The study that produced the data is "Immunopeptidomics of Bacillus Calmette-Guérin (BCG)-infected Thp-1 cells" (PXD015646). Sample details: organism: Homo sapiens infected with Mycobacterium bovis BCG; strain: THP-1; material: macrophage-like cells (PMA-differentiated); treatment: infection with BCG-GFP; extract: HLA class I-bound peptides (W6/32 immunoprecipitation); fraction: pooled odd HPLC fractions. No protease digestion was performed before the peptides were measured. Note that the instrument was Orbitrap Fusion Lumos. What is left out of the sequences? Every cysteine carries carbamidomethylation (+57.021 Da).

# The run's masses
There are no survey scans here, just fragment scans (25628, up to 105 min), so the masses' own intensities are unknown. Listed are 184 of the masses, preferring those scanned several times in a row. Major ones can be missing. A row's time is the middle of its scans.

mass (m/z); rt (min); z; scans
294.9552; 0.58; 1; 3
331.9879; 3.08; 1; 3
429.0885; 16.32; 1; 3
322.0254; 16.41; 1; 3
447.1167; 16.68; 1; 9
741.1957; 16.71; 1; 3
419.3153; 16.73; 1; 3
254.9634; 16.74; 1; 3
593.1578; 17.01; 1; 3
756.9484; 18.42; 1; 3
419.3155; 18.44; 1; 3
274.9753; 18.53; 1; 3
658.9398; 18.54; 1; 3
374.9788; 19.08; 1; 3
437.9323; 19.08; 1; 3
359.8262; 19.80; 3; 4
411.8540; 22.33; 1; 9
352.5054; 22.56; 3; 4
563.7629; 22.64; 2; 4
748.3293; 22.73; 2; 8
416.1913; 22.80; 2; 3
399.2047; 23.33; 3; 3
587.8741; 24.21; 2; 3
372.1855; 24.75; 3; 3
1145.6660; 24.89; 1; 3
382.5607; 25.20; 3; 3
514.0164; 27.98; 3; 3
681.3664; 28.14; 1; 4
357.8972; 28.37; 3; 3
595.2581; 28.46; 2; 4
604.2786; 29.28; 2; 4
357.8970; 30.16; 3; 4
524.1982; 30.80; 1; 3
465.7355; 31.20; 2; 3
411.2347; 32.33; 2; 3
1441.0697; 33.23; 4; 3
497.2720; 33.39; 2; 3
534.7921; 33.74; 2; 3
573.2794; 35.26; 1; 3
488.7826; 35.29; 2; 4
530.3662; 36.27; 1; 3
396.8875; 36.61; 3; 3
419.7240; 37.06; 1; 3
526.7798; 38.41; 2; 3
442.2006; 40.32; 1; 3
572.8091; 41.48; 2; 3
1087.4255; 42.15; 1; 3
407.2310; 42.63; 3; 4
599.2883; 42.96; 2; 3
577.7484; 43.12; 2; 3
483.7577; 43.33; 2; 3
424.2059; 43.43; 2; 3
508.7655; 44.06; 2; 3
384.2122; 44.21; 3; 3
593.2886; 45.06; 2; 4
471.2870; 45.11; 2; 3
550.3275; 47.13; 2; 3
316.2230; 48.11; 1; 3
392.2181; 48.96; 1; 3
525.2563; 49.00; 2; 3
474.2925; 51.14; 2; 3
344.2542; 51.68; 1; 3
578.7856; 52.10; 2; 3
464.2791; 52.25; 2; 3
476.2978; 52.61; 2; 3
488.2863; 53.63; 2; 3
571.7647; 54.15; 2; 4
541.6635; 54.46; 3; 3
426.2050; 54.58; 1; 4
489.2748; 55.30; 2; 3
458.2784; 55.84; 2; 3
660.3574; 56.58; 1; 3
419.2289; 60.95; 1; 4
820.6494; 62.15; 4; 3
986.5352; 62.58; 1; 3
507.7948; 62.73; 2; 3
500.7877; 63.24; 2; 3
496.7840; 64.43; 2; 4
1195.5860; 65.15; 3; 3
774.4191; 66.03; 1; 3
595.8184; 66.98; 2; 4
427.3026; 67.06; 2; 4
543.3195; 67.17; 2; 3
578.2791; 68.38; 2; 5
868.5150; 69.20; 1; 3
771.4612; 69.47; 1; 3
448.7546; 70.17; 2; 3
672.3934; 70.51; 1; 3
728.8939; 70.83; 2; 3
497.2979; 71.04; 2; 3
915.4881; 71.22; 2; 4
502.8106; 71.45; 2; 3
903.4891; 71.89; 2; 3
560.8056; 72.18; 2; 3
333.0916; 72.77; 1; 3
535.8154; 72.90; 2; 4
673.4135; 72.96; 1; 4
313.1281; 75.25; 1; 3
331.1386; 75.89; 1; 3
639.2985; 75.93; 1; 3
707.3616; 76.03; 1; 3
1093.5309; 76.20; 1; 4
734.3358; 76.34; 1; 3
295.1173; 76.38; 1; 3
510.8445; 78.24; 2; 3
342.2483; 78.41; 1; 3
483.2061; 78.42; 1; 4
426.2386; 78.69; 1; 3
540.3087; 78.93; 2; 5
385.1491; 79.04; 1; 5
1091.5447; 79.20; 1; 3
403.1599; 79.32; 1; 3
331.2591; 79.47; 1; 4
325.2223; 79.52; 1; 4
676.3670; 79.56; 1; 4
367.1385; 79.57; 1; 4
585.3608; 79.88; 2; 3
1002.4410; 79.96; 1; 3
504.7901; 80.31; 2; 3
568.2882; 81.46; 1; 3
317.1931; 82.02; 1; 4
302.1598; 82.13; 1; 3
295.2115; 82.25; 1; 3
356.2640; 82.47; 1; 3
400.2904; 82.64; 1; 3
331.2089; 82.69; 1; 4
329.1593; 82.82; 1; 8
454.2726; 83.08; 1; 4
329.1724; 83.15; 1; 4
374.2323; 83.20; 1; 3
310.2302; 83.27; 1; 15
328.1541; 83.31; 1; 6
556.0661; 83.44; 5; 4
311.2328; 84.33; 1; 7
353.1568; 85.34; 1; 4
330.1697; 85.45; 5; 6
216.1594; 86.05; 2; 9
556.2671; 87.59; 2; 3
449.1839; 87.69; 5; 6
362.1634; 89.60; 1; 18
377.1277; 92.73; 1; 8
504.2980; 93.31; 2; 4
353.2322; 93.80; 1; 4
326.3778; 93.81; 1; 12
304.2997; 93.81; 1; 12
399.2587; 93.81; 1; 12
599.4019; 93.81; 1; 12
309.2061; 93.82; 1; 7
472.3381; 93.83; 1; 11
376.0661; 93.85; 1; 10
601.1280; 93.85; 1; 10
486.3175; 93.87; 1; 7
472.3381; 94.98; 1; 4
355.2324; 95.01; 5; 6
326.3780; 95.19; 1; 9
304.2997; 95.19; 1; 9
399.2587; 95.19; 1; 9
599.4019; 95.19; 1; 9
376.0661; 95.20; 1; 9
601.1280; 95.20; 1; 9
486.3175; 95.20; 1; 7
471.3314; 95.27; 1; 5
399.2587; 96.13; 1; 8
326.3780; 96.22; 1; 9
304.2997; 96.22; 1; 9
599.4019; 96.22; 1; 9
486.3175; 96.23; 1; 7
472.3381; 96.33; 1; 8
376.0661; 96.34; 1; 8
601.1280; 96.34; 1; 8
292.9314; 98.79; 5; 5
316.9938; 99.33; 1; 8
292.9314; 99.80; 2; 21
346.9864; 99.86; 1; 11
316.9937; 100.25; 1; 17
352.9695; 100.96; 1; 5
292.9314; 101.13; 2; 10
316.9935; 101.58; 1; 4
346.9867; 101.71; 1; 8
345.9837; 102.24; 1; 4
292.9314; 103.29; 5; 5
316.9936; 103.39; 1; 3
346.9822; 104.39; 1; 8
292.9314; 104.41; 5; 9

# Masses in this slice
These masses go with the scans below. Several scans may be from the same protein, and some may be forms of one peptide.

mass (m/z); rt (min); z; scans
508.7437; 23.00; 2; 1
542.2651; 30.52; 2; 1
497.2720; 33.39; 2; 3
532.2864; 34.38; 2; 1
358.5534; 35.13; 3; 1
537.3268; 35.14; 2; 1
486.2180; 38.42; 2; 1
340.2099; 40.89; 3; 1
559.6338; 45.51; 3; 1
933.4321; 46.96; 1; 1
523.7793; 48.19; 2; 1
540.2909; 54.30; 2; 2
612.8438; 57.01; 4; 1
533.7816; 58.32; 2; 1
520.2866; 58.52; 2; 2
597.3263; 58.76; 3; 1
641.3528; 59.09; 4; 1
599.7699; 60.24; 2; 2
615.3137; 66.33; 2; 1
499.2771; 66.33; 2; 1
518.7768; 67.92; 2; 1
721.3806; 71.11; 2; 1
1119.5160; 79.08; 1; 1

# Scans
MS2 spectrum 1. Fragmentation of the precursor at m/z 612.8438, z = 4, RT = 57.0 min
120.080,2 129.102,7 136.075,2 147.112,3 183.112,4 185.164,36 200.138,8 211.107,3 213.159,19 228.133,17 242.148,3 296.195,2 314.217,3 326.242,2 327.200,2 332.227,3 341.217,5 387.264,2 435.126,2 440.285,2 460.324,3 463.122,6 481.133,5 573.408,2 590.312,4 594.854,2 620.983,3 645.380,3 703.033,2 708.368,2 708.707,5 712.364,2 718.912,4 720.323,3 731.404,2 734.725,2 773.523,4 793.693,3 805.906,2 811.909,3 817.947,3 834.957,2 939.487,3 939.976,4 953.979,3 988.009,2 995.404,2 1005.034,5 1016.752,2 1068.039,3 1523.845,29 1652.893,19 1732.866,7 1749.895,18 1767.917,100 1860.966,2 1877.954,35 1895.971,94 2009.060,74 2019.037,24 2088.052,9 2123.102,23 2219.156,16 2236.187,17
Annotation: 147.112 = y1 +K, 332.227 = y3 +GK, 460.324 = y4 +K, 573.408 = y5 +I, 773.523 = y7 +SL, 387.264 = y7^2, 594.854 = y11^2, 645.380 = y12^2 +T, 718.912 = y13^2 +F, 1523.845 = y14 +S, 1652.893 = y15 +E, 1767.917 = y16 +D, 1895.971 = y17 +Q, 2009.060 = y18 +L, 1005.034 = y18^2, 2123.102 = y19 +N, 708.368 = y19^3, 2236.187 = y20 +L, 213.159 = b2 +LV, 326.242 = b3 +L, 440.285 = b4 +N, 129.102 = y1-18, 314.217 = y3-18, 817.947 = y15-18^2, 1749.895 = y16-18, 1877.954 = y17-18, 939.487 = y17-18^2, 939.976 = y17-17^2, 2219.156 = y20-17, 185.164 = a2, 200.138 = internal-LN-28, 228.133 = internal-LN, 242.148 = internal-LQ, 327.200 = internal-VLN, 341.217 = internal-LNL, 120.080 = imm(F), 708.707 = y19^3 M+1
Proposed sequence: LVLNLQDESFTRGSDSLIKGKK
Certainty: 99%
Next best: none close
Source protein: Prohibitin-2 (PHB2, Q99623, Homo sapiens)

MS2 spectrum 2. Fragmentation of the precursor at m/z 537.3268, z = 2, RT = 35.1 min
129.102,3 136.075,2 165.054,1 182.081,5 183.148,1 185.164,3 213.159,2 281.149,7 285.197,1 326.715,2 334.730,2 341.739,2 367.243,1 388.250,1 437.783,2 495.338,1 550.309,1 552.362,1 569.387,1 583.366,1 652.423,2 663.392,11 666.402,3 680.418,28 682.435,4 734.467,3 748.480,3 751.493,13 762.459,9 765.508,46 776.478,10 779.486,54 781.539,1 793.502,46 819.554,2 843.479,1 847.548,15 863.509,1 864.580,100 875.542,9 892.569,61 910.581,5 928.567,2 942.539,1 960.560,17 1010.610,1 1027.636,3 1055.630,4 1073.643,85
Annotation: 182.081 = y1 +Y, 281.149 = y2 +V, 863.509 = y7, 960.560 = y8 +P, 367.243 = b3 +LPR, 495.338 = b4 +K, 552.362 = b5 +G, 680.418 = b6 +Q, 793.502 = b7 +L, 892.569 = b8 +V, 663.392 = b6-17, 776.478 = b7-17, 388.250 = b7-18^2, 875.542 = b8-17, 437.783 = b8-18^2, 183.148 = a2, 652.423 = a6, 765.508 = a7, 864.580 = a8, 1073.643 = p, 136.075 = imm(Y)
Proposed sequence: LPRKGQLVY
Certainty: 99%
Next best: none close
Source protein: Protein FAM171B (FAM171B, Q6P995, Homo sapiens)

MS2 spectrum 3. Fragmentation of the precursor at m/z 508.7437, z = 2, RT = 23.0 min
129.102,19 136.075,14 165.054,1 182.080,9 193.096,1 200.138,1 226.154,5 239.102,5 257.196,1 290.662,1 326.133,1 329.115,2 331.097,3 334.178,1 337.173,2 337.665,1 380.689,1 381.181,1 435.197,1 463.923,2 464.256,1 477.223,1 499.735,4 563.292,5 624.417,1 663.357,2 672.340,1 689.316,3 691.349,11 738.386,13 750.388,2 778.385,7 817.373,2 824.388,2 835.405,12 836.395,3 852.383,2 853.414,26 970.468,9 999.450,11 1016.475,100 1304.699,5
Annotation: 182.080 = y1 +Y, 239.102 = y2 +G, 326.133 = y3 +S, 738.386 = y6 +RKQ, 853.414 = y7 +D, 435.197 = b3 +YDR, 563.292 = b4 +K, 691.349 = b5 +Q, 778.385 = b6 +S, 835.405 = b7 +G, 337.173 = b5-18^2, 337.665 = b5-17^2, 380.689 = b6-18^2, 381.181 = b6-17^2, 663.357 = a5, 750.388 = a6, 499.735 = p-18^2, 1016.475 = p, 136.075 = imm(Y)
Proposed sequence: YDRKQSGY
Certainty: 99%
Next best: none close
Source protein: Large ribosomal subunit protein eL42 (RPL36A, P83881, Homo sapiens) (or a close relative)

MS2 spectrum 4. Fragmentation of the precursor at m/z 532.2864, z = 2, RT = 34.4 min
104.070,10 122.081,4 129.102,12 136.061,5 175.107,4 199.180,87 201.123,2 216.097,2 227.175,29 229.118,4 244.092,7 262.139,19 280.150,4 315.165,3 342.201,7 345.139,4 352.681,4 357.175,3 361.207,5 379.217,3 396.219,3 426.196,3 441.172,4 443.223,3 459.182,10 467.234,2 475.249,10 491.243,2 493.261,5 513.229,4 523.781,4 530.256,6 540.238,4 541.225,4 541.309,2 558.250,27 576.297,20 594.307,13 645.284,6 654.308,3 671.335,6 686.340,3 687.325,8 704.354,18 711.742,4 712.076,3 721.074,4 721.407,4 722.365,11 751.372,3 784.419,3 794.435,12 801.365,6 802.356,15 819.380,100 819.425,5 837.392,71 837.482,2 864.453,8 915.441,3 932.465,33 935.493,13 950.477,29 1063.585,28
Annotation: 594.307 = y5, 722.365 = y6 +Q, 837.392 = y7 +D, 950.477 = y8 +L, 227.175 = b2 +IL, 342.201 = b3 +D, 704.354 = b6 +QYA, 819.380 = b7 +D, 932.465 = b8 +I, 576.297 = y5-18, 686.340 = b6-18, 687.325 = b6-17, 801.365 = b7-18, 802.356 = b7-17, 915.441 = b8-17, 199.180 = a2, 201.123 = internal-LD-28, 216.097 = internal-DQ-28, 229.118 = internal-LD, 244.092 = internal-DQ, 357.175 = internal-LDQ
Proposed sequence: ILDQYADIL
Certainty: 99%
Next best: none close
Source protein: Nuclease (DQP57_02560, A0A329MA16, Mycobacterium colombiense)

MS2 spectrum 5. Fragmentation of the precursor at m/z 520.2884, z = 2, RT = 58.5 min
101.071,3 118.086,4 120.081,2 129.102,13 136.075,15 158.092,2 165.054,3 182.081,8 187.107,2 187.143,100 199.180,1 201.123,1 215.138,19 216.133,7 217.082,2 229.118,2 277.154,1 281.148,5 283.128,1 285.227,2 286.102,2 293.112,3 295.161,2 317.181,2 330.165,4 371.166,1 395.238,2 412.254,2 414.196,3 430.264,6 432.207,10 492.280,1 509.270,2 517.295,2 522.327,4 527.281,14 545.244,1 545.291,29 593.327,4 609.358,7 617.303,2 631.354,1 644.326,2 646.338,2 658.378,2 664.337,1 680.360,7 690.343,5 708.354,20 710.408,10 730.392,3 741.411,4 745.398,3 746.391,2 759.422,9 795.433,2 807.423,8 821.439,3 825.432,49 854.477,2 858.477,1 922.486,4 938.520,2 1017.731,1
Annotation: 118.086 = y1 +V, 281.148 = y2 +Y, 522.327 = y4 +KL, 609.358 = y5 +S, 710.408 = y6 +T, 825.432 = y7 +D, 938.520 = y8 +L, 215.138 = b2 +TL, 330.165 = b3 +D, 646.338 = b6 +TSK, 759.422 = b7 +L, 922.486 = b8 +Y, 807.423 = y7-18, 741.411 = b7-18, 187.143 = a2, 201.123 = internal-LD-28, 216.133 = internal-SK, 217.082 = internal-DT, 229.118 = internal-LD, 277.154 = internal-LY, 317.181 = internal-TSK, 430.264 = internal-TSKL, 432.207 = internal-DTSK, 492.280 = internal-SKLY, 136.075 = imm(Y)
Proposed sequence: TLDTSKLYV
Certainty: 99%
Next best: none close
Source protein: Ras-specific guanine nucleotide-releasing factor 1 (RASGRF1, Q13972, Homo sapiens)

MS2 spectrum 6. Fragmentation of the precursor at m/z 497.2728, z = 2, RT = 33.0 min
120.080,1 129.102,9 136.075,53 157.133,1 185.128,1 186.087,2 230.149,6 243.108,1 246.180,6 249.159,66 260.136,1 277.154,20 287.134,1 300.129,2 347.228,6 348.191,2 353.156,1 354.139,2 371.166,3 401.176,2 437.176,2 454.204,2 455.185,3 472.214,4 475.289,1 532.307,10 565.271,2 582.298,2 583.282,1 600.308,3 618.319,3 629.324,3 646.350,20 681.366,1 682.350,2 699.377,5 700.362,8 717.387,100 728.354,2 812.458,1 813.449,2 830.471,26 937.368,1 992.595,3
Annotation: 246.180 = y2 +KV, 347.228 = y3 +T, 475.289 = y4 +Q, 532.307 = y5 +G, 646.350 = y6 +N, 717.387 = y7 +A, 830.471 = y8 +L, 277.154 = b2 +YL, 348.191 = b3 +A, 629.324 = y6-17, 699.377 = y7-18, 700.362 = y7-17, 812.458 = y8-18, 813.449 = y8-17, 249.159 = a2, 157.133 = internal-LA-28, 185.128 = internal-LA, 186.087 = internal-AN, 230.149 = internal-TK, 243.108 = internal-ANG, 287.134 = internal-GQT, 300.129 = internal-NGQ, 371.166 = internal-ANGQ, 401.176 = internal-NGQT, 136.075 = imm(Y)
Proposed sequence: YLANGQTKV
Certainty: 99%
Next best: none close
Source protein: Thioredoxin-interacting protein (TXNIP, Q9H3M7, Homo sapiens)

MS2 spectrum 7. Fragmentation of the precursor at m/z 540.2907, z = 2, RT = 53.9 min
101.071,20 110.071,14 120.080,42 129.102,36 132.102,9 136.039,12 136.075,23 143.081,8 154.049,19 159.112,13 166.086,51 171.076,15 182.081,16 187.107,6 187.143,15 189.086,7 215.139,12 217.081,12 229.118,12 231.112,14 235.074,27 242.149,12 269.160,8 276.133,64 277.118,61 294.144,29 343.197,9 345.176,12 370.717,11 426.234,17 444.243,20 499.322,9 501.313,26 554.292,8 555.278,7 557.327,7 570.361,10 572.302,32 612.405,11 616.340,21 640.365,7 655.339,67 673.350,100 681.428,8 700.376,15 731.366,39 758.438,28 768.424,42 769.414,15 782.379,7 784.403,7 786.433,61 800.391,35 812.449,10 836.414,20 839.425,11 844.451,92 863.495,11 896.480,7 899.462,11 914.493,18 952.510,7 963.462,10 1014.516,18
Annotation: 166.086 = y1 +F, 294.144 = y2 +Q, 863.495 = y7, 217.081 = b2 +TD, 345.176 = b3 +K, 444.243 = b4 +V, 572.302 = b5 +Q, 673.350 = b6 +T, 786.433 = b7 +L, 914.493 = b8 +Q, 276.133 = y2-18, 277.118 = y2-17, 426.234 = b4-18, 554.292 = b5-18, 555.278 = b5-17, 655.339 = b6-18, 768.424 = b7-18, 769.414 = b7-17, 896.480 = b8-18, 189.086 = a2, 758.438 = a7, 187.143 = internal-TL-28, 215.139 = internal-TL, 242.149 = internal-LQ, 343.197 = internal-DKV, 101.071 = imm(Q), 120.080 = imm(F)
Proposed sequence: TDKVQTLQF
Certainty: 99%
Next best: none close
Source protein: Periodic tryptophan protein 1 homolog (PWP1, Q13610, Homo sapiens)

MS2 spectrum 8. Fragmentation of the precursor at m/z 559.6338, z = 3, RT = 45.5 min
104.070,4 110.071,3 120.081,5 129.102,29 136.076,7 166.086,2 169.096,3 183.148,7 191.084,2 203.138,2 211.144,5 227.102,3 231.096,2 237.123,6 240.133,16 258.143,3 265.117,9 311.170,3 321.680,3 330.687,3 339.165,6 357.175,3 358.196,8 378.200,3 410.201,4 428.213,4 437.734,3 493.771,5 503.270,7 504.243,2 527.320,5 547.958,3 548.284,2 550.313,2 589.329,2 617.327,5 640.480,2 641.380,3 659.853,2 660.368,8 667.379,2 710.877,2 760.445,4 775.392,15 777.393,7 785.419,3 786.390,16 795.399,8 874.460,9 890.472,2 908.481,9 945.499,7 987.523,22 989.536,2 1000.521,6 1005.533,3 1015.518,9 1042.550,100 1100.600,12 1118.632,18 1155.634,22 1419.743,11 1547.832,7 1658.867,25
Annotation: 660.368 = y5, 330.687 = y5^2, 775.392 = y6 +D, 874.460 = y7 +V, 437.734 = y7^2, 945.499 = y8 +A, 1042.550 = y9 +P, 1155.634 = y10 +L, 659.853 = y11^2 +Y, 1419.743 = y12 +T, 1547.832 = y13 +K, 258.143 = b2 +EK, 321.680 = y5-18^2, 240.133 = b2-18, 504.243 = b4-18, 617.327 = b5-18, 785.419 = b7-18, 169.096 = internal-PA, 183.148 = internal-LP-28, 211.144 = internal-LP, 237.123 = internal-TY-28, 265.117 = internal-TY, 378.200 = internal-TYL, 136.076 = imm(Y)
Proposed sequence: EKTYLPAVDEKLRD
Certainty: 99%
Next best: none close
Source protein: Apolipoprotein C-II (APOC2, P02655, Homo sapiens)

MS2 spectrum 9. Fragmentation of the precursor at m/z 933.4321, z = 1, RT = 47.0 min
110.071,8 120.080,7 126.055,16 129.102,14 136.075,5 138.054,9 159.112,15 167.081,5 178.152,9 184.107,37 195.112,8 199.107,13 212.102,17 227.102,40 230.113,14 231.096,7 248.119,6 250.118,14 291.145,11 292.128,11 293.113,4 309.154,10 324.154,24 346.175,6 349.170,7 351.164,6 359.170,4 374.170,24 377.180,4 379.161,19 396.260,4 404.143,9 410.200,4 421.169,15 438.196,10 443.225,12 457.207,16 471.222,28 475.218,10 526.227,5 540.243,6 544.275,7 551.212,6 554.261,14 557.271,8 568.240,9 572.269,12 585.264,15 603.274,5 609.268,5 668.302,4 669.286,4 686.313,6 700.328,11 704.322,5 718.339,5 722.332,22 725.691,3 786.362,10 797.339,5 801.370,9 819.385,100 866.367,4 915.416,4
Annotation: 349.170 = y3 +TQT, 722.332 = y6 +PEF, 819.385 = y7 +P, 212.102 = b2 +NP, 309.154 = b3 +P, 438.196 = b4 +E, 585.264 = b5 +F, 686.313 = b6 +T, 230.113 = y2-18, 704.322 = y6-18, 801.370 = y7-18, 421.169 = b4-17, 568.240 = b5-17, 668.302 = b6-18, 669.286 = b6-17, 797.339 = b7-17, 184.107 = a2, 410.200 = a4, 557.271 = a5, 915.416 = p-18, 324.154 = internal-PPE, 359.170 = internal-FTQ-18, 374.170 = internal-PEF, 377.180 = internal-FTQ, 471.222 = internal-PPEF, 475.218 = internal-PEFT, 572.269 = internal-PPEFT, 603.274 = internal-PEFTQ, 700.328 = internal-PPEFTQ, 120.080 = imm(F)
Proposed sequence: NPPEFTQT
Certainty: 99%
Next best: none close
Source protein: Protocadherin Fat 1 (FAT1, Q14517, Homo sapiens)

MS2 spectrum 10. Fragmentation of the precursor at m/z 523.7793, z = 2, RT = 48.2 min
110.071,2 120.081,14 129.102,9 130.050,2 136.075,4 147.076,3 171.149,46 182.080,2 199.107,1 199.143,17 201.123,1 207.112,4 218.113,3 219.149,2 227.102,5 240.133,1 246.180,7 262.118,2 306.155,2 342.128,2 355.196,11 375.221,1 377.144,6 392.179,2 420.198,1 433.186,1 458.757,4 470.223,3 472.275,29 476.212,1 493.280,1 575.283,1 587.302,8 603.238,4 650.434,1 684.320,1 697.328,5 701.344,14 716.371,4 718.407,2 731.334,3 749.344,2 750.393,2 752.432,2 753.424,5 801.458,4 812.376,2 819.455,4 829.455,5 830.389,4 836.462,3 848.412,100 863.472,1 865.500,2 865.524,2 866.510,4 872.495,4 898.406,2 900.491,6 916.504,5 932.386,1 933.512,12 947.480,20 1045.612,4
Annotation: 246.180 = y2 +KV, 375.221 = y3 +E, 472.275 = y4 +P, 587.302 = y5 +D, 701.344 = y6 +N, 848.412 = y7 +F, 947.480 = y8 +V, 199.143 = b2 +VV, 575.283 = b5 +FND, 684.320 = y6-17, 171.149 = a2, 199.107 = internal-PE-28, 227.102 = internal-PE, 262.118 = internal-FN, 342.128 = internal-DPE, 355.196 = internal-PEK, 377.144 = internal-FND, 470.223 = internal-DPEK, 476.212 = internal-VFND, 120.081 = imm(F)
Proposed sequence: VVFNDPEKV
Certainty: 99%
Next best: none close
Source protein: Thioredoxin-interacting protein (TXNIP, Q9H3M7, Homo sapiens)

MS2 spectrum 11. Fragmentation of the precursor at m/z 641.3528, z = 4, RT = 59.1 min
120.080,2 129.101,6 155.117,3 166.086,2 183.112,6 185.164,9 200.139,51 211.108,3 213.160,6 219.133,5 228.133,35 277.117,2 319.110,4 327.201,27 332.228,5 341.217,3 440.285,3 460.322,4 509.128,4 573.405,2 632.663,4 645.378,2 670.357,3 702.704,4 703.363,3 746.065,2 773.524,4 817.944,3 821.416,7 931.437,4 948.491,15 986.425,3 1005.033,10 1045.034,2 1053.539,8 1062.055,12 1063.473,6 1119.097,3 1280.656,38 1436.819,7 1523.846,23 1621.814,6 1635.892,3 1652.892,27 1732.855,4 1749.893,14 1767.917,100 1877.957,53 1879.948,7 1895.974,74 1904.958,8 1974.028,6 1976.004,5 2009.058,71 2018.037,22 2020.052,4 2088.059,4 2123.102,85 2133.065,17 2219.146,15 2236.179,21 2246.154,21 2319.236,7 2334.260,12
Compared with scan 1, the neutral mass is about 114.04 Da heavier. Recurring here: scan 1's y14, y15, y16, y17, y18, y18^2, y19 and y20. Moved by the same mass: scan 1's b2 to 327.201 (b3 here), b3 to 440.285 (b4 here).
Annotation: 332.228 = y3 +GKK, 460.322 = y4 +K, 573.405 = y5 +I, 773.524 = y7 +SL, 645.378 = y12^2, 1436.819 = y13 +F, 1523.846 = y14 +S, 1652.892 = y15 +E, 1767.917 = y16 +D, 1895.974 = y17 +Q, 948.491 = y17^2, 632.663 = y17^3, 2009.058 = y18 +L, 1005.033 = y18^2, 670.357 = y18^3, 2123.102 = y19 +N, 1062.055 = y19^2, 2236.179 = y20 +L, 746.065 = y20^3, 228.133 = b2 +NL, 327.201 = b3 +V, 440.285 = b4 +L, 129.101 = y1-18, 817.944 = y15-18^2, 1749.893 = y16-18, 1877.957 = y17-18, 1053.539 = y19-17^2, 2219.146 = y20-17, 211.108 = b2-17, 200.139 = a2, 185.164 = internal-LV-28, 213.160 = internal-LV, 341.217 = internal-LNL, 120.080 = imm(F)
Proposed sequence: NLVLNLQDESFTRGSDSLIKGKK
Certainty: 99%
Next best: none close
Source protein: Prohibitin-2 (PHB2, Q99623, Homo sapiens)

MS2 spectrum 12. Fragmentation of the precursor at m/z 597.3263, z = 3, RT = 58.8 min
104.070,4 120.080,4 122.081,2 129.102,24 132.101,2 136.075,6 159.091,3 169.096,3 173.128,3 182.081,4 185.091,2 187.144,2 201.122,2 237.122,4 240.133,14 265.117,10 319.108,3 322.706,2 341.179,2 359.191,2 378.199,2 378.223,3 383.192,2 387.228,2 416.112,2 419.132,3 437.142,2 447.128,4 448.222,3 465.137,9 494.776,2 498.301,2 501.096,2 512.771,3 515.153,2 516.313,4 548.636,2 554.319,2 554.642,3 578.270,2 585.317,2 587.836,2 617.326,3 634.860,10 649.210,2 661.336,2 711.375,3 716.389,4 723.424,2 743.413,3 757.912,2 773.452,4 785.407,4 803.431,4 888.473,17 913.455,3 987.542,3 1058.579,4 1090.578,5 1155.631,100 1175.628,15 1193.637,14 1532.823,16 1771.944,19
Relative to scan 8, the neutral mass is about 113.08 Da heavier. Shifted by that mass, divided by the ion's charge: scan 8's y5 to 773.452 (y6 here), y5^2 to 387.228 (y6^2 here), y6 to 888.473 (y7 here), y7 to 987.542 (y8 here), y8 to 1058.579 (y9 here).
Annotation: 132.101 = y1 +L, 516.313 = y4 +LRD, 322.706 = y5^2 +K, 773.452 = y6 +E, 387.228 = y6^2, 888.473 = y7 +D, 987.542 = y8 +V, 1058.579 = y9 +A, 1155.631 = y10 +P, 634.860 = y11^2 +L, 716.389 = y12^2 +Y, 1532.823 = y13 +T, 359.191 = b3 +EKT, 803.431 = b7, 498.301 = y4-18, 378.223 = y6-18^2, 757.912 = y13-18^2, 240.133 = b2-18, 341.179 = b3-18, 617.326 = b5-18, 785.407 = b7-18, 169.096 = internal-PA, 237.122 = internal-TY-28, 265.117 = internal-TY, 378.199 = internal-TYL, 383.192 = internal-PAVD, 136.075 = imm(Y)
Proposed sequence: EKTYLPAVDEKLRDL
Certainty: 99%
Next best: none close
Source protein: Apolipoprotein C-II (APOC2, P02655, Homo sapiens)

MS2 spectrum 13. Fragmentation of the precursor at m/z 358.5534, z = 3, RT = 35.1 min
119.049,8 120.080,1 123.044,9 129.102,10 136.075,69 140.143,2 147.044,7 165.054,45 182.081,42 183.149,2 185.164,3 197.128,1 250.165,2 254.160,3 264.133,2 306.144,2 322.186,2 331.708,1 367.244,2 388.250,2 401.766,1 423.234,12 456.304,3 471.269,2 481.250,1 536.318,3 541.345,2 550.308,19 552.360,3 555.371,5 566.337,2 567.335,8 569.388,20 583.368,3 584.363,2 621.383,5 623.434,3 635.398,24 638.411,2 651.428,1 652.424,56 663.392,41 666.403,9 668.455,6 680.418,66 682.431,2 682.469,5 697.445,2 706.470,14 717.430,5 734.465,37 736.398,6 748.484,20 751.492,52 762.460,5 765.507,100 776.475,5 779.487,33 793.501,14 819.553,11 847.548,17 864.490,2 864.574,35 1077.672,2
The same neutral mass as scan 2, at another charge and at about the same time. The peaks in common include that scan's b3, b5, b6, b7 and y1.
Annotation: 182.081 = y1 +Y, 367.244 = b3 +LPR, 552.360 = b5 +KG, 680.418 = b6 +Q, 793.501 = b7 +L, 663.392 = b6-17, 331.708 = b6-18^2, 776.475 = b7-17, 388.250 = b7-18^2, 183.149 = a2, 652.424 = a6, 765.507 = a7, 567.335 = internal-PRKGQ, 136.075 = imm(Y)
Proposed sequence: LPRKGQLVY
Certainty: 99%
Next best: none close
Source protein: Protein FAM171B (FAM171B, Q6P995, Homo sapiens)

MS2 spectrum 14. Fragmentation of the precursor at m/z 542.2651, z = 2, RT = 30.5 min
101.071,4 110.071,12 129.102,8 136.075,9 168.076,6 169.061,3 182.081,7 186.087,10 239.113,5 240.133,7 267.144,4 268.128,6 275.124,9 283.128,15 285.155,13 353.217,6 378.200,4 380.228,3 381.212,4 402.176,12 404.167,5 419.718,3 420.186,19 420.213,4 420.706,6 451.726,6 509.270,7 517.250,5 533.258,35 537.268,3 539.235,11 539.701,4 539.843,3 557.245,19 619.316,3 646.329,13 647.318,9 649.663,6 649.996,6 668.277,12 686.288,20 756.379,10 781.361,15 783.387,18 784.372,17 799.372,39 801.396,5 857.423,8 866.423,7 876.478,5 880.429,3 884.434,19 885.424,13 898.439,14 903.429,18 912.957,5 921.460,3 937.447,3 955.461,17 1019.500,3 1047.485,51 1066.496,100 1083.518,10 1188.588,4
Annotation: 182.081 = y1 +Y, 283.128 = y2 +T, 420.186 = y3 +H, 557.245 = y4 +H, 686.288 = y5 +E, 799.372 = y6 +L, 898.439 = y7 +V, 955.461 = y8 +G, 186.087 = b2 +QG, 285.155 = b3 +V, 801.396 = b7, 451.726 = b8^2 +T, 402.176 = y3-18, 539.235 = y4-18, 668.277 = y5-18, 781.361 = y6-18, 880.429 = y7-18, 937.447 = y8-18, 168.076 = b2-18, 169.061 = b2-17, 267.144 = b3-18, 268.128 = b3-17, 380.228 = b4-18, 381.212 = b4-17, 509.270 = b5-18, 646.329 = b6-18, 647.318 = b6-17, 783.387 = b7-18, 784.372 = b7-17, 884.434 = b8-18, 885.424 = b8-17, 101.071 = a1, 533.258 = p-18^2, 1083.518 = p, 239.113 = internal-HT, 275.124 = internal-HH, 404.167 = internal-EHH, 517.250 = internal-LEHH, 110.071 = imm(H), 136.075 = imm(Y)
Proposed sequence: QGVLEHHTY
Certainty: 99%
Next best: none close
Source protein: GPI-anchor transamidase component GPAA1 (GPAA1, O43292, Homo sapiens)

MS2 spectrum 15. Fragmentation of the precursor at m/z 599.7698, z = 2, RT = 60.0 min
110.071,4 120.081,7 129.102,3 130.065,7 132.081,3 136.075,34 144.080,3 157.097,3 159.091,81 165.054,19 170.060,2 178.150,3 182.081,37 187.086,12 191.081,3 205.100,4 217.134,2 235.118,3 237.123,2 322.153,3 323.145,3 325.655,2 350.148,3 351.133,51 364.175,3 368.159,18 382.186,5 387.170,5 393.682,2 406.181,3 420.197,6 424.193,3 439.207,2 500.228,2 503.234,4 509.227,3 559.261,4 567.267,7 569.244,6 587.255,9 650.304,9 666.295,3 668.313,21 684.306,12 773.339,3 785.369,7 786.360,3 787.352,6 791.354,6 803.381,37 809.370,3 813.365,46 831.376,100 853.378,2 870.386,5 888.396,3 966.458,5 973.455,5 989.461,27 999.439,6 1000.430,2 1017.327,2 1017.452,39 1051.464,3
Annotation: 182.081 = y1 +Y, 368.159 = y2 +W, 1051.464 = y8, 382.186 = b3 +FPH, 439.207 = b4 +G, 567.267 = b5 +Q, 668.313 = b6 +T, 831.376 = b7 +Y, 1017.452 = b8 +W, 509.227 = b8^2, 350.148 = y2-18, 364.175 = b3-18, 650.304 = b6-18, 325.655 = b6-18^2, 813.365 = b7-18, 999.439 = b8-18, 1000.430 = b8-17, 500.228 = b8-18^2, 217.134 = a2, 803.381 = a7, 989.461 = a8, 235.118 = internal-PH, 323.145 = internal-HGQ, 420.197 = internal-PHGQ, 424.193 = internal-HGQT, 684.306 = internal-PHGQTY, 110.071 = imm(H), 120.081 = imm(F), 136.075 = imm(Y), 159.091 = imm(W)
Proposed sequence: FPHGQTYWY
Certainty: 99%
Next best: none close
Source protein: Sodium-dependent lysophosphatidylcholine symporter 1 (MFSD2A, Q8NA29, Homo sapiens)

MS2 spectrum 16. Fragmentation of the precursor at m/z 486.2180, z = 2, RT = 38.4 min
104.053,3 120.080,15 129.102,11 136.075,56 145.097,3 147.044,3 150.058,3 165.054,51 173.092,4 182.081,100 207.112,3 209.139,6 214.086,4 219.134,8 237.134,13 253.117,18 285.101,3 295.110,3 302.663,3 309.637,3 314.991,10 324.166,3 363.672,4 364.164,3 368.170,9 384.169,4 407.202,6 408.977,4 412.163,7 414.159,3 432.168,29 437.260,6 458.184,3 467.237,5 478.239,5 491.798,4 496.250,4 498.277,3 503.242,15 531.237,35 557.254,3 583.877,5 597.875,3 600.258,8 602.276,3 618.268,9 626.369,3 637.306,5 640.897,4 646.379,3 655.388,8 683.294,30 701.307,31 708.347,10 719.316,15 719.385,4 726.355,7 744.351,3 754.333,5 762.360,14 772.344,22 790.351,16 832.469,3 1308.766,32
Annotation: 182.081 = y1 +Y, 253.117 = y2 +A, 295.110 = b2 +FM[Oxidation], 432.168 = b3 +H, 531.237 = b4 +V, 618.268 = b5 +S, 309.637 = b5^2, 719.316 = b6 +T, 790.351 = b7 +A, 368.170 = b3-64, 414.159 = b3-18, 467.237 = b4-64, 600.258 = b5-18, 701.307 = b6-18, 726.355 = b7-64, 772.344 = b7-18, 503.242 = a4, 762.360 = a7, 145.097 = internal-TA-28, 173.092 = internal-TA, 209.139 = internal-HV-28, 237.134 = internal-HV, 285.101 = internal-M[Oxidation]H, 324.166 = internal-HVS, 384.169 = internal-M[Oxidation]HV, 104.053 = imm(M), 120.080 = imm(F), 136.075 = imm(Y)
Proposed sequence: FM[Oxidation]HVSTAY
Certainty: 99%
Next best: none close
Source protein: Fatty acyl-CoA reductase 1 (FAR1, Q8WVX9, Homo sapiens)

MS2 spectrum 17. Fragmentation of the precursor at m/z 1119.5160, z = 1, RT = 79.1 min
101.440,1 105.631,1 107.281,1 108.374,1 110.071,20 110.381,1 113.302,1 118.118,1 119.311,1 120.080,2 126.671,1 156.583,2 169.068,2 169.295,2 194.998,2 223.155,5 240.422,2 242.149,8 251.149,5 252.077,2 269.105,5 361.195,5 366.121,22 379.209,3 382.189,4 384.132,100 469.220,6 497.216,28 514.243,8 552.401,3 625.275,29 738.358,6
Annotation: 384.132 = b3 +DMH, 497.216 = b4 +I, 625.275 = b5 +Q, 738.358 = b6 +I, 469.220 = a4, 223.155 = internal-HI-28, 242.149 = internal-IQ, 251.149 = internal-HI, 269.105 = internal-MH, 379.209 = internal-HIQ, 382.189 = internal-MHI, 110.071 = imm(H), 120.080 = imm(F)
Proposed sequence: DMHIQITDF
Certainty: 98%
Next best: none close
Source protein: 3-phosphoinositide-dependent protein kinase 1 (PDPK1, O15530, Homo sapiens)

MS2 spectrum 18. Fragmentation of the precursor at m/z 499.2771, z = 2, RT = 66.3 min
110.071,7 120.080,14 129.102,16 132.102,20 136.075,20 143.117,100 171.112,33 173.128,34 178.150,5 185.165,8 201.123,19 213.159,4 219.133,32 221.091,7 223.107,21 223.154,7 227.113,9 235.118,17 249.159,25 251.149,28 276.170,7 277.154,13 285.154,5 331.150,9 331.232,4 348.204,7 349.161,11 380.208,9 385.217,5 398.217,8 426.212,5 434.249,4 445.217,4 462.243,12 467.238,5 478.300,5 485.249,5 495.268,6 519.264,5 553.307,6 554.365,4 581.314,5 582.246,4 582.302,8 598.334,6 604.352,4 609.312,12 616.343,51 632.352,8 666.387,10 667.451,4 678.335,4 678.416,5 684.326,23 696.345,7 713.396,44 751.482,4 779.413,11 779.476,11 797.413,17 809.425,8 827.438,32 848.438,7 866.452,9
Annotation: 132.102 = y1 +L, 219.133 = y2 +S, 616.343 = y5 +HLF, 713.396 = y6 +P, 827.438 = y7 +N, 171.112 = b2 +AV, 285.154 = b3 +N, 519.264 = b5 +PH, 632.352 = b6 +L, 779.413 = b7 +F, 866.452 = b8 +S, 201.123 = y2-18, 598.334 = y5-18, 809.425 = y7-18, 848.438 = b8-18, 143.117 = a2, 604.352 = a6, 223.154 = internal-HL-28, 235.118 = internal-PH, 251.149 = internal-HL, 348.204 = internal-PHL, 349.161 = internal-NPH, 398.217 = internal-HLF, 462.243 = internal-NPHL, 485.249 = internal-HLFS, 495.268 = internal-PHLF, 582.302 = internal-PHLFS, 110.071 = imm(H), 120.080 = imm(F)
Proposed sequence: AVNPHLFSL
Certainty: 99%
Next best: none close
Source protein: Vacuolar protein sorting-associated protein 45 (VPS45, Q9NRW7, Homo sapiens)

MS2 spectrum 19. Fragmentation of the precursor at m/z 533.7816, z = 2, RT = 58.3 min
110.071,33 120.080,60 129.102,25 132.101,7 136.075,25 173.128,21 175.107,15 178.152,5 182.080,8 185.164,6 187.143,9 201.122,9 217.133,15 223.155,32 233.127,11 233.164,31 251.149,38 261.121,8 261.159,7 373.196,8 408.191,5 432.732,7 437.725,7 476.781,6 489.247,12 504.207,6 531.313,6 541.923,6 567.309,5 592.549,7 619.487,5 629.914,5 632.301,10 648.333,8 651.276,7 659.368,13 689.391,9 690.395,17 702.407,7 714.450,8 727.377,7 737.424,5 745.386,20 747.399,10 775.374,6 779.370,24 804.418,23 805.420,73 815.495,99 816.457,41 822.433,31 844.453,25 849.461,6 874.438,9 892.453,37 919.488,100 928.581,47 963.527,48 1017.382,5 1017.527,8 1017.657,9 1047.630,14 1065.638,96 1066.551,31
Annotation: 175.107 = y2 +VG, 531.313 = y5 +DKL, 659.368 = y6 +Q, 822.433 = y7 +Y, 919.488 = y8 +P, 408.191 = b3 +FPY, 651.276 = b5 +QD, 779.370 = b6 +K, 892.453 = b7 +L, 804.418 = y7-18, 874.438 = b7-18, 437.725 = b7-18^2, 217.133 = a2, 1066.551 = p, 504.207 = internal-PYQD, 632.301 = internal-PYQDK, 745.386 = internal-PYQDKL, 120.080 = imm(F), 136.075 = imm(Y)
Proposed sequence: FPYQDKLVG
Certainty: 99%
Next best: none close
Source protein: Glutathione-specific gamma-glutamylcyclotransferase 2 (CHAC2, Q8WUX2, Homo sapiens)

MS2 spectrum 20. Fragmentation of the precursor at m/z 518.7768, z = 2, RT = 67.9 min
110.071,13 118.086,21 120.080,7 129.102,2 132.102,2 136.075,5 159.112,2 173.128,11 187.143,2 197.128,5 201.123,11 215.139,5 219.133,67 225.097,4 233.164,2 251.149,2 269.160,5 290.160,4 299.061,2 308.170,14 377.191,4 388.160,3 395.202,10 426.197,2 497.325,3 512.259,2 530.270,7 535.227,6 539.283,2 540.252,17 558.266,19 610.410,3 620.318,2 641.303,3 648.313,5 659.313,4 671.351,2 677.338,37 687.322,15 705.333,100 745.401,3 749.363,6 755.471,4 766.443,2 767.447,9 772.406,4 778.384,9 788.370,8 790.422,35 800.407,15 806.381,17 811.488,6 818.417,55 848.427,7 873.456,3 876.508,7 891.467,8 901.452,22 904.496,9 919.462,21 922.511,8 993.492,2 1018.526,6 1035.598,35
Annotation: 118.086 = y1 +V, 219.133 = y2 +T, 308.170 = b3 +GLH, 395.202 = b4 +S, 558.266 = b5 +Y, 705.333 = b6 +F, 818.417 = b7 +I, 919.462 = b8 +T, 201.123 = y2-18, 848.427 = y7-18, 290.160 = b3-18, 377.191 = b4-18, 540.252 = b5-18, 687.322 = b6-18, 800.407 = b7-18, 901.452 = b8-18, 530.270 = a5, 677.338 = a6, 790.422 = a7, 891.467 = a8, 187.143 = internal-IT-28, 197.128 = internal-IT-18, 215.139 = internal-IT, 225.097 = internal-HS, 251.149 = internal-LH, 388.160 = internal-HSY, 535.227 = internal-HSYF, 110.071 = imm(H), 120.080 = imm(F), 136.075 = imm(Y)
Proposed sequence: GLHSYFITV
Certainty: 99%
Next best: none close
Source protein: Protein FAM135A (FAM135A, Q9P2D6, Homo sapiens)

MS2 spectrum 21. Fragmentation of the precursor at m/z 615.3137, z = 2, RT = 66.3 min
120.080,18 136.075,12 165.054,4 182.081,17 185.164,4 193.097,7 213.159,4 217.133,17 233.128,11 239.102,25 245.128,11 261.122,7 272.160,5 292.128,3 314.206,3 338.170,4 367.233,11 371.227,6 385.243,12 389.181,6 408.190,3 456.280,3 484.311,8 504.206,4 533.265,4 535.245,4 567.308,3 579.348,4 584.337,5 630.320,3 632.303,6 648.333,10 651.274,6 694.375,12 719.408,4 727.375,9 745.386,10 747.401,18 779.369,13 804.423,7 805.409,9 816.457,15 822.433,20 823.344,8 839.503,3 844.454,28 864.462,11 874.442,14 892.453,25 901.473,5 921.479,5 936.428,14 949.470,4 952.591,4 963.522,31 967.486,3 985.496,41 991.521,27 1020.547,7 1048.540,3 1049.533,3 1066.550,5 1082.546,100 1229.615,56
Compared with scan 19, the neutral mass is about 163.06 Da heavier. The peaks in common include that scan's b3, b5, b6 and b7. Shifted by that mass: that scan's y2 to 338.170 (y3 here), y5 to 694.375 (y6 here), y6 to 822.433 (y7 here), y7 to 985.496 (y8 here), y8 to 1082.546 (y9 here).
Annotation: 182.081 = y1 +Y, 239.102 = y2 +G, 338.170 = y3 +V, 579.348 = y5 +KL, 694.375 = y6 +D, 822.433 = y7 +Q, 985.496 = y8 +Y, 1082.546 = y9 +P, 245.128 = b2 +FP, 408.190 = b3 +Y, 651.274 = b5 +QD, 779.369 = b6 +K, 892.453 = b7 +L, 991.521 = b8 +V, 1048.540 = b9 +G, 804.423 = y7-18, 805.409 = y7-17, 967.486 = y8-18, 533.265 = y9-17^2, 874.442 = b7-18, 217.133 = a2, 864.462 = a7, 963.522 = a8, 1020.547 = a9, 1229.615 = p, 185.164 = internal-LV-28, 213.159 = internal-LV, 233.128 = internal-PY-28, 261.122 = internal-PY, 292.128 = internal-YQ, 389.181 = internal-PYQ, 456.280 = internal-DKLV, 504.206 = internal-PYQD, 632.303 = internal-PYQDK, 745.386 = internal-PYQDKL, 120.080 = imm(F), 136.075 = imm(Y)
Proposed sequence: FPYQDKLVGY
Certainty: 99%
Next best: none close
Source protein: Glutathione-specific gamma-glutamylcyclotransferase 2 (CHAC2, Q8WUX2, Homo sapiens)

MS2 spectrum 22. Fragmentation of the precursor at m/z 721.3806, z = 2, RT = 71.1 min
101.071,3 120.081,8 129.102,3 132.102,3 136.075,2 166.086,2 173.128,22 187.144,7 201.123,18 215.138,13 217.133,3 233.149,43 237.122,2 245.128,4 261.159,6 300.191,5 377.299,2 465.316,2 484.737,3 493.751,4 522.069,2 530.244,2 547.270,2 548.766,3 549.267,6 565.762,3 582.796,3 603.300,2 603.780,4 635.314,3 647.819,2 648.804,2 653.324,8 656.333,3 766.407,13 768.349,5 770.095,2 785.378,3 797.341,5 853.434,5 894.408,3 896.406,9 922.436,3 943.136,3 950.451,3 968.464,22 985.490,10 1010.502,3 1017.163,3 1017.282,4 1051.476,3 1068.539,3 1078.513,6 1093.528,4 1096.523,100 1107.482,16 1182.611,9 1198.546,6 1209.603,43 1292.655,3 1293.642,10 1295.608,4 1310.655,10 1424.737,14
Annotation: 132.102 = y1 +L, 233.149 = y2 +T, 201.123 = b2 +SL, 300.191 = b3 +V, 653.324 = b6 +ESH, 766.407 = b7 +L, 853.434 = b8 +S, 968.464 = b9 +D, 484.737 = b9^2, 1096.523 = b10 +Q, 548.766 = b10^2, 1209.603 = b11 +L, 1310.655 = b12 +T, 215.138 = y2-18, 635.314 = b6-18, 950.451 = b9-18, 1078.513 = b10-18, 1292.655 = b12-18, 173.128 = a2, 101.071 = imm(Q)
Proposed sequence: SLVESHLSDQLTL
Certainty: 99%
Next best: none close
Source protein: ER membrane protein complex subunit 10 (EMC10, Q5UCC4, Homo sapiens)

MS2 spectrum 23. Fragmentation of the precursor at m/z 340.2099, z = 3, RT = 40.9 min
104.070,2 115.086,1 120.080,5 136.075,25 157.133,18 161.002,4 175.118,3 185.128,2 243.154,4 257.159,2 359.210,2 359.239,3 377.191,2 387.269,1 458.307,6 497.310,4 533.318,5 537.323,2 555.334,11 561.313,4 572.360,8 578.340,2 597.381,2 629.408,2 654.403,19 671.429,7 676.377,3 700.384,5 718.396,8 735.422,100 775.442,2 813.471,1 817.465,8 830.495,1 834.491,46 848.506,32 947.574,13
Annotation: 387.269 = y3 +LRV, 458.307 = y4 +A, 671.429 = y6 +GR, 834.491 = y7 +Y, 947.574 = y8 +L, 185.128 = b2 +AL, 561.313 = b5 +YGR, 257.159 = y2-17, 597.381 = y5-17, 654.403 = y6-17, 817.465 = y7-17, 157.133 = a2, 533.318 = a5, 377.191 = internal-YGR, 136.075 = imm(Y)
Proposed sequence: ALYGRALRV
Certainty: 99%
Next best: none close
Source protein: Mitochondrial import receptor subunit TOM34 (TOMM34, Q15785, Homo sapiens)

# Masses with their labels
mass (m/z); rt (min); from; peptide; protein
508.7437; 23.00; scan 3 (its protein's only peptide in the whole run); YDRKQSGY; RPL36A (or a close relative) (rests on one peptide)
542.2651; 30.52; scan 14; QGVLEHHTY; GPAA1
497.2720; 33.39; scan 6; YLANGQTKV; TXNIP
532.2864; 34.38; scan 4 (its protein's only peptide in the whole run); ILDQYADIL; Nuclease (A0A329MA16) (rests on one peptide)
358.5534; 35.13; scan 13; LPRKGQLVY; FAM171B
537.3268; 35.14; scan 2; LPRKGQLVY; FAM171B
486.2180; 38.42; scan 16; FM[Oxidation]HVSTAY; FAR1
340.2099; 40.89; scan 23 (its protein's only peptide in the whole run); ALYGRALRV; TOMM34 (rests on one peptide)
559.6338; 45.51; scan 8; EKTYLPAVDEKLRD; APOC2
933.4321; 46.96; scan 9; NPPEFTQT; FAT1
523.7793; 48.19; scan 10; VVFNDPEKV; TXNIP
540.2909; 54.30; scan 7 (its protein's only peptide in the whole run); TDKVQTLQF; PWP1 (rests on one peptide)
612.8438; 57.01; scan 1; LVLNLQDESFTRGSDSLIKGKK; PHB2
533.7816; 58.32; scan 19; FPYQDKLVG; CHAC2
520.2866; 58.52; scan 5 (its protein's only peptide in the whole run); TLDTSKLYV; RASGRF1 (rests on one peptide)
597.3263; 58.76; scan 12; EKTYLPAVDEKLRDL; APOC2
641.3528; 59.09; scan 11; NLVLNLQDESFTRGSDSLIKGKK; PHB2
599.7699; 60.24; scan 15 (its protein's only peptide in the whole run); FPHGQTYWY; MFSD2A (rests on one peptide)
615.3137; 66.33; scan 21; FPYQDKLVGY; CHAC2
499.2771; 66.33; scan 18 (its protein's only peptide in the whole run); AVNPHLFSL; VPS45 (rests on one peptide)
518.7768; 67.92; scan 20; GLHSYFITV; FAM135A
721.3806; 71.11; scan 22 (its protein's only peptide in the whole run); SLVESHLSDQLTL; EMC10 (rests on one peptide)
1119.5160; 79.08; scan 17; DMHIQITDF; PDPK1

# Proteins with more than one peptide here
- Scans 1 and 11: 2 peptides of Prohibitin-2 (PHB2, Q99623, Homo sapiens). These scans cover residues 277-299 of its 299 residues.
- Scans 6 and 10: 2 peptides of Thioredoxin-interacting protein (TXNIP, Q9H3M7, Homo sapiens). These scans cover residues 12-20 and 221-229 of its 391 residues.
- Scans 8 and 12: 2 peptides of Apolipoprotein C-II (APOC2, P02655, Homo sapiens). These scans cover residues 60-74 of its 101 residues.
- Scans 19 and 21: 2 peptides of Glutathione-specific gamma-glutamylcyclotransferase 2 (CHAC2, Q8WUX2, Homo sapiens). These scans cover residues 15-24 of its 184 residues.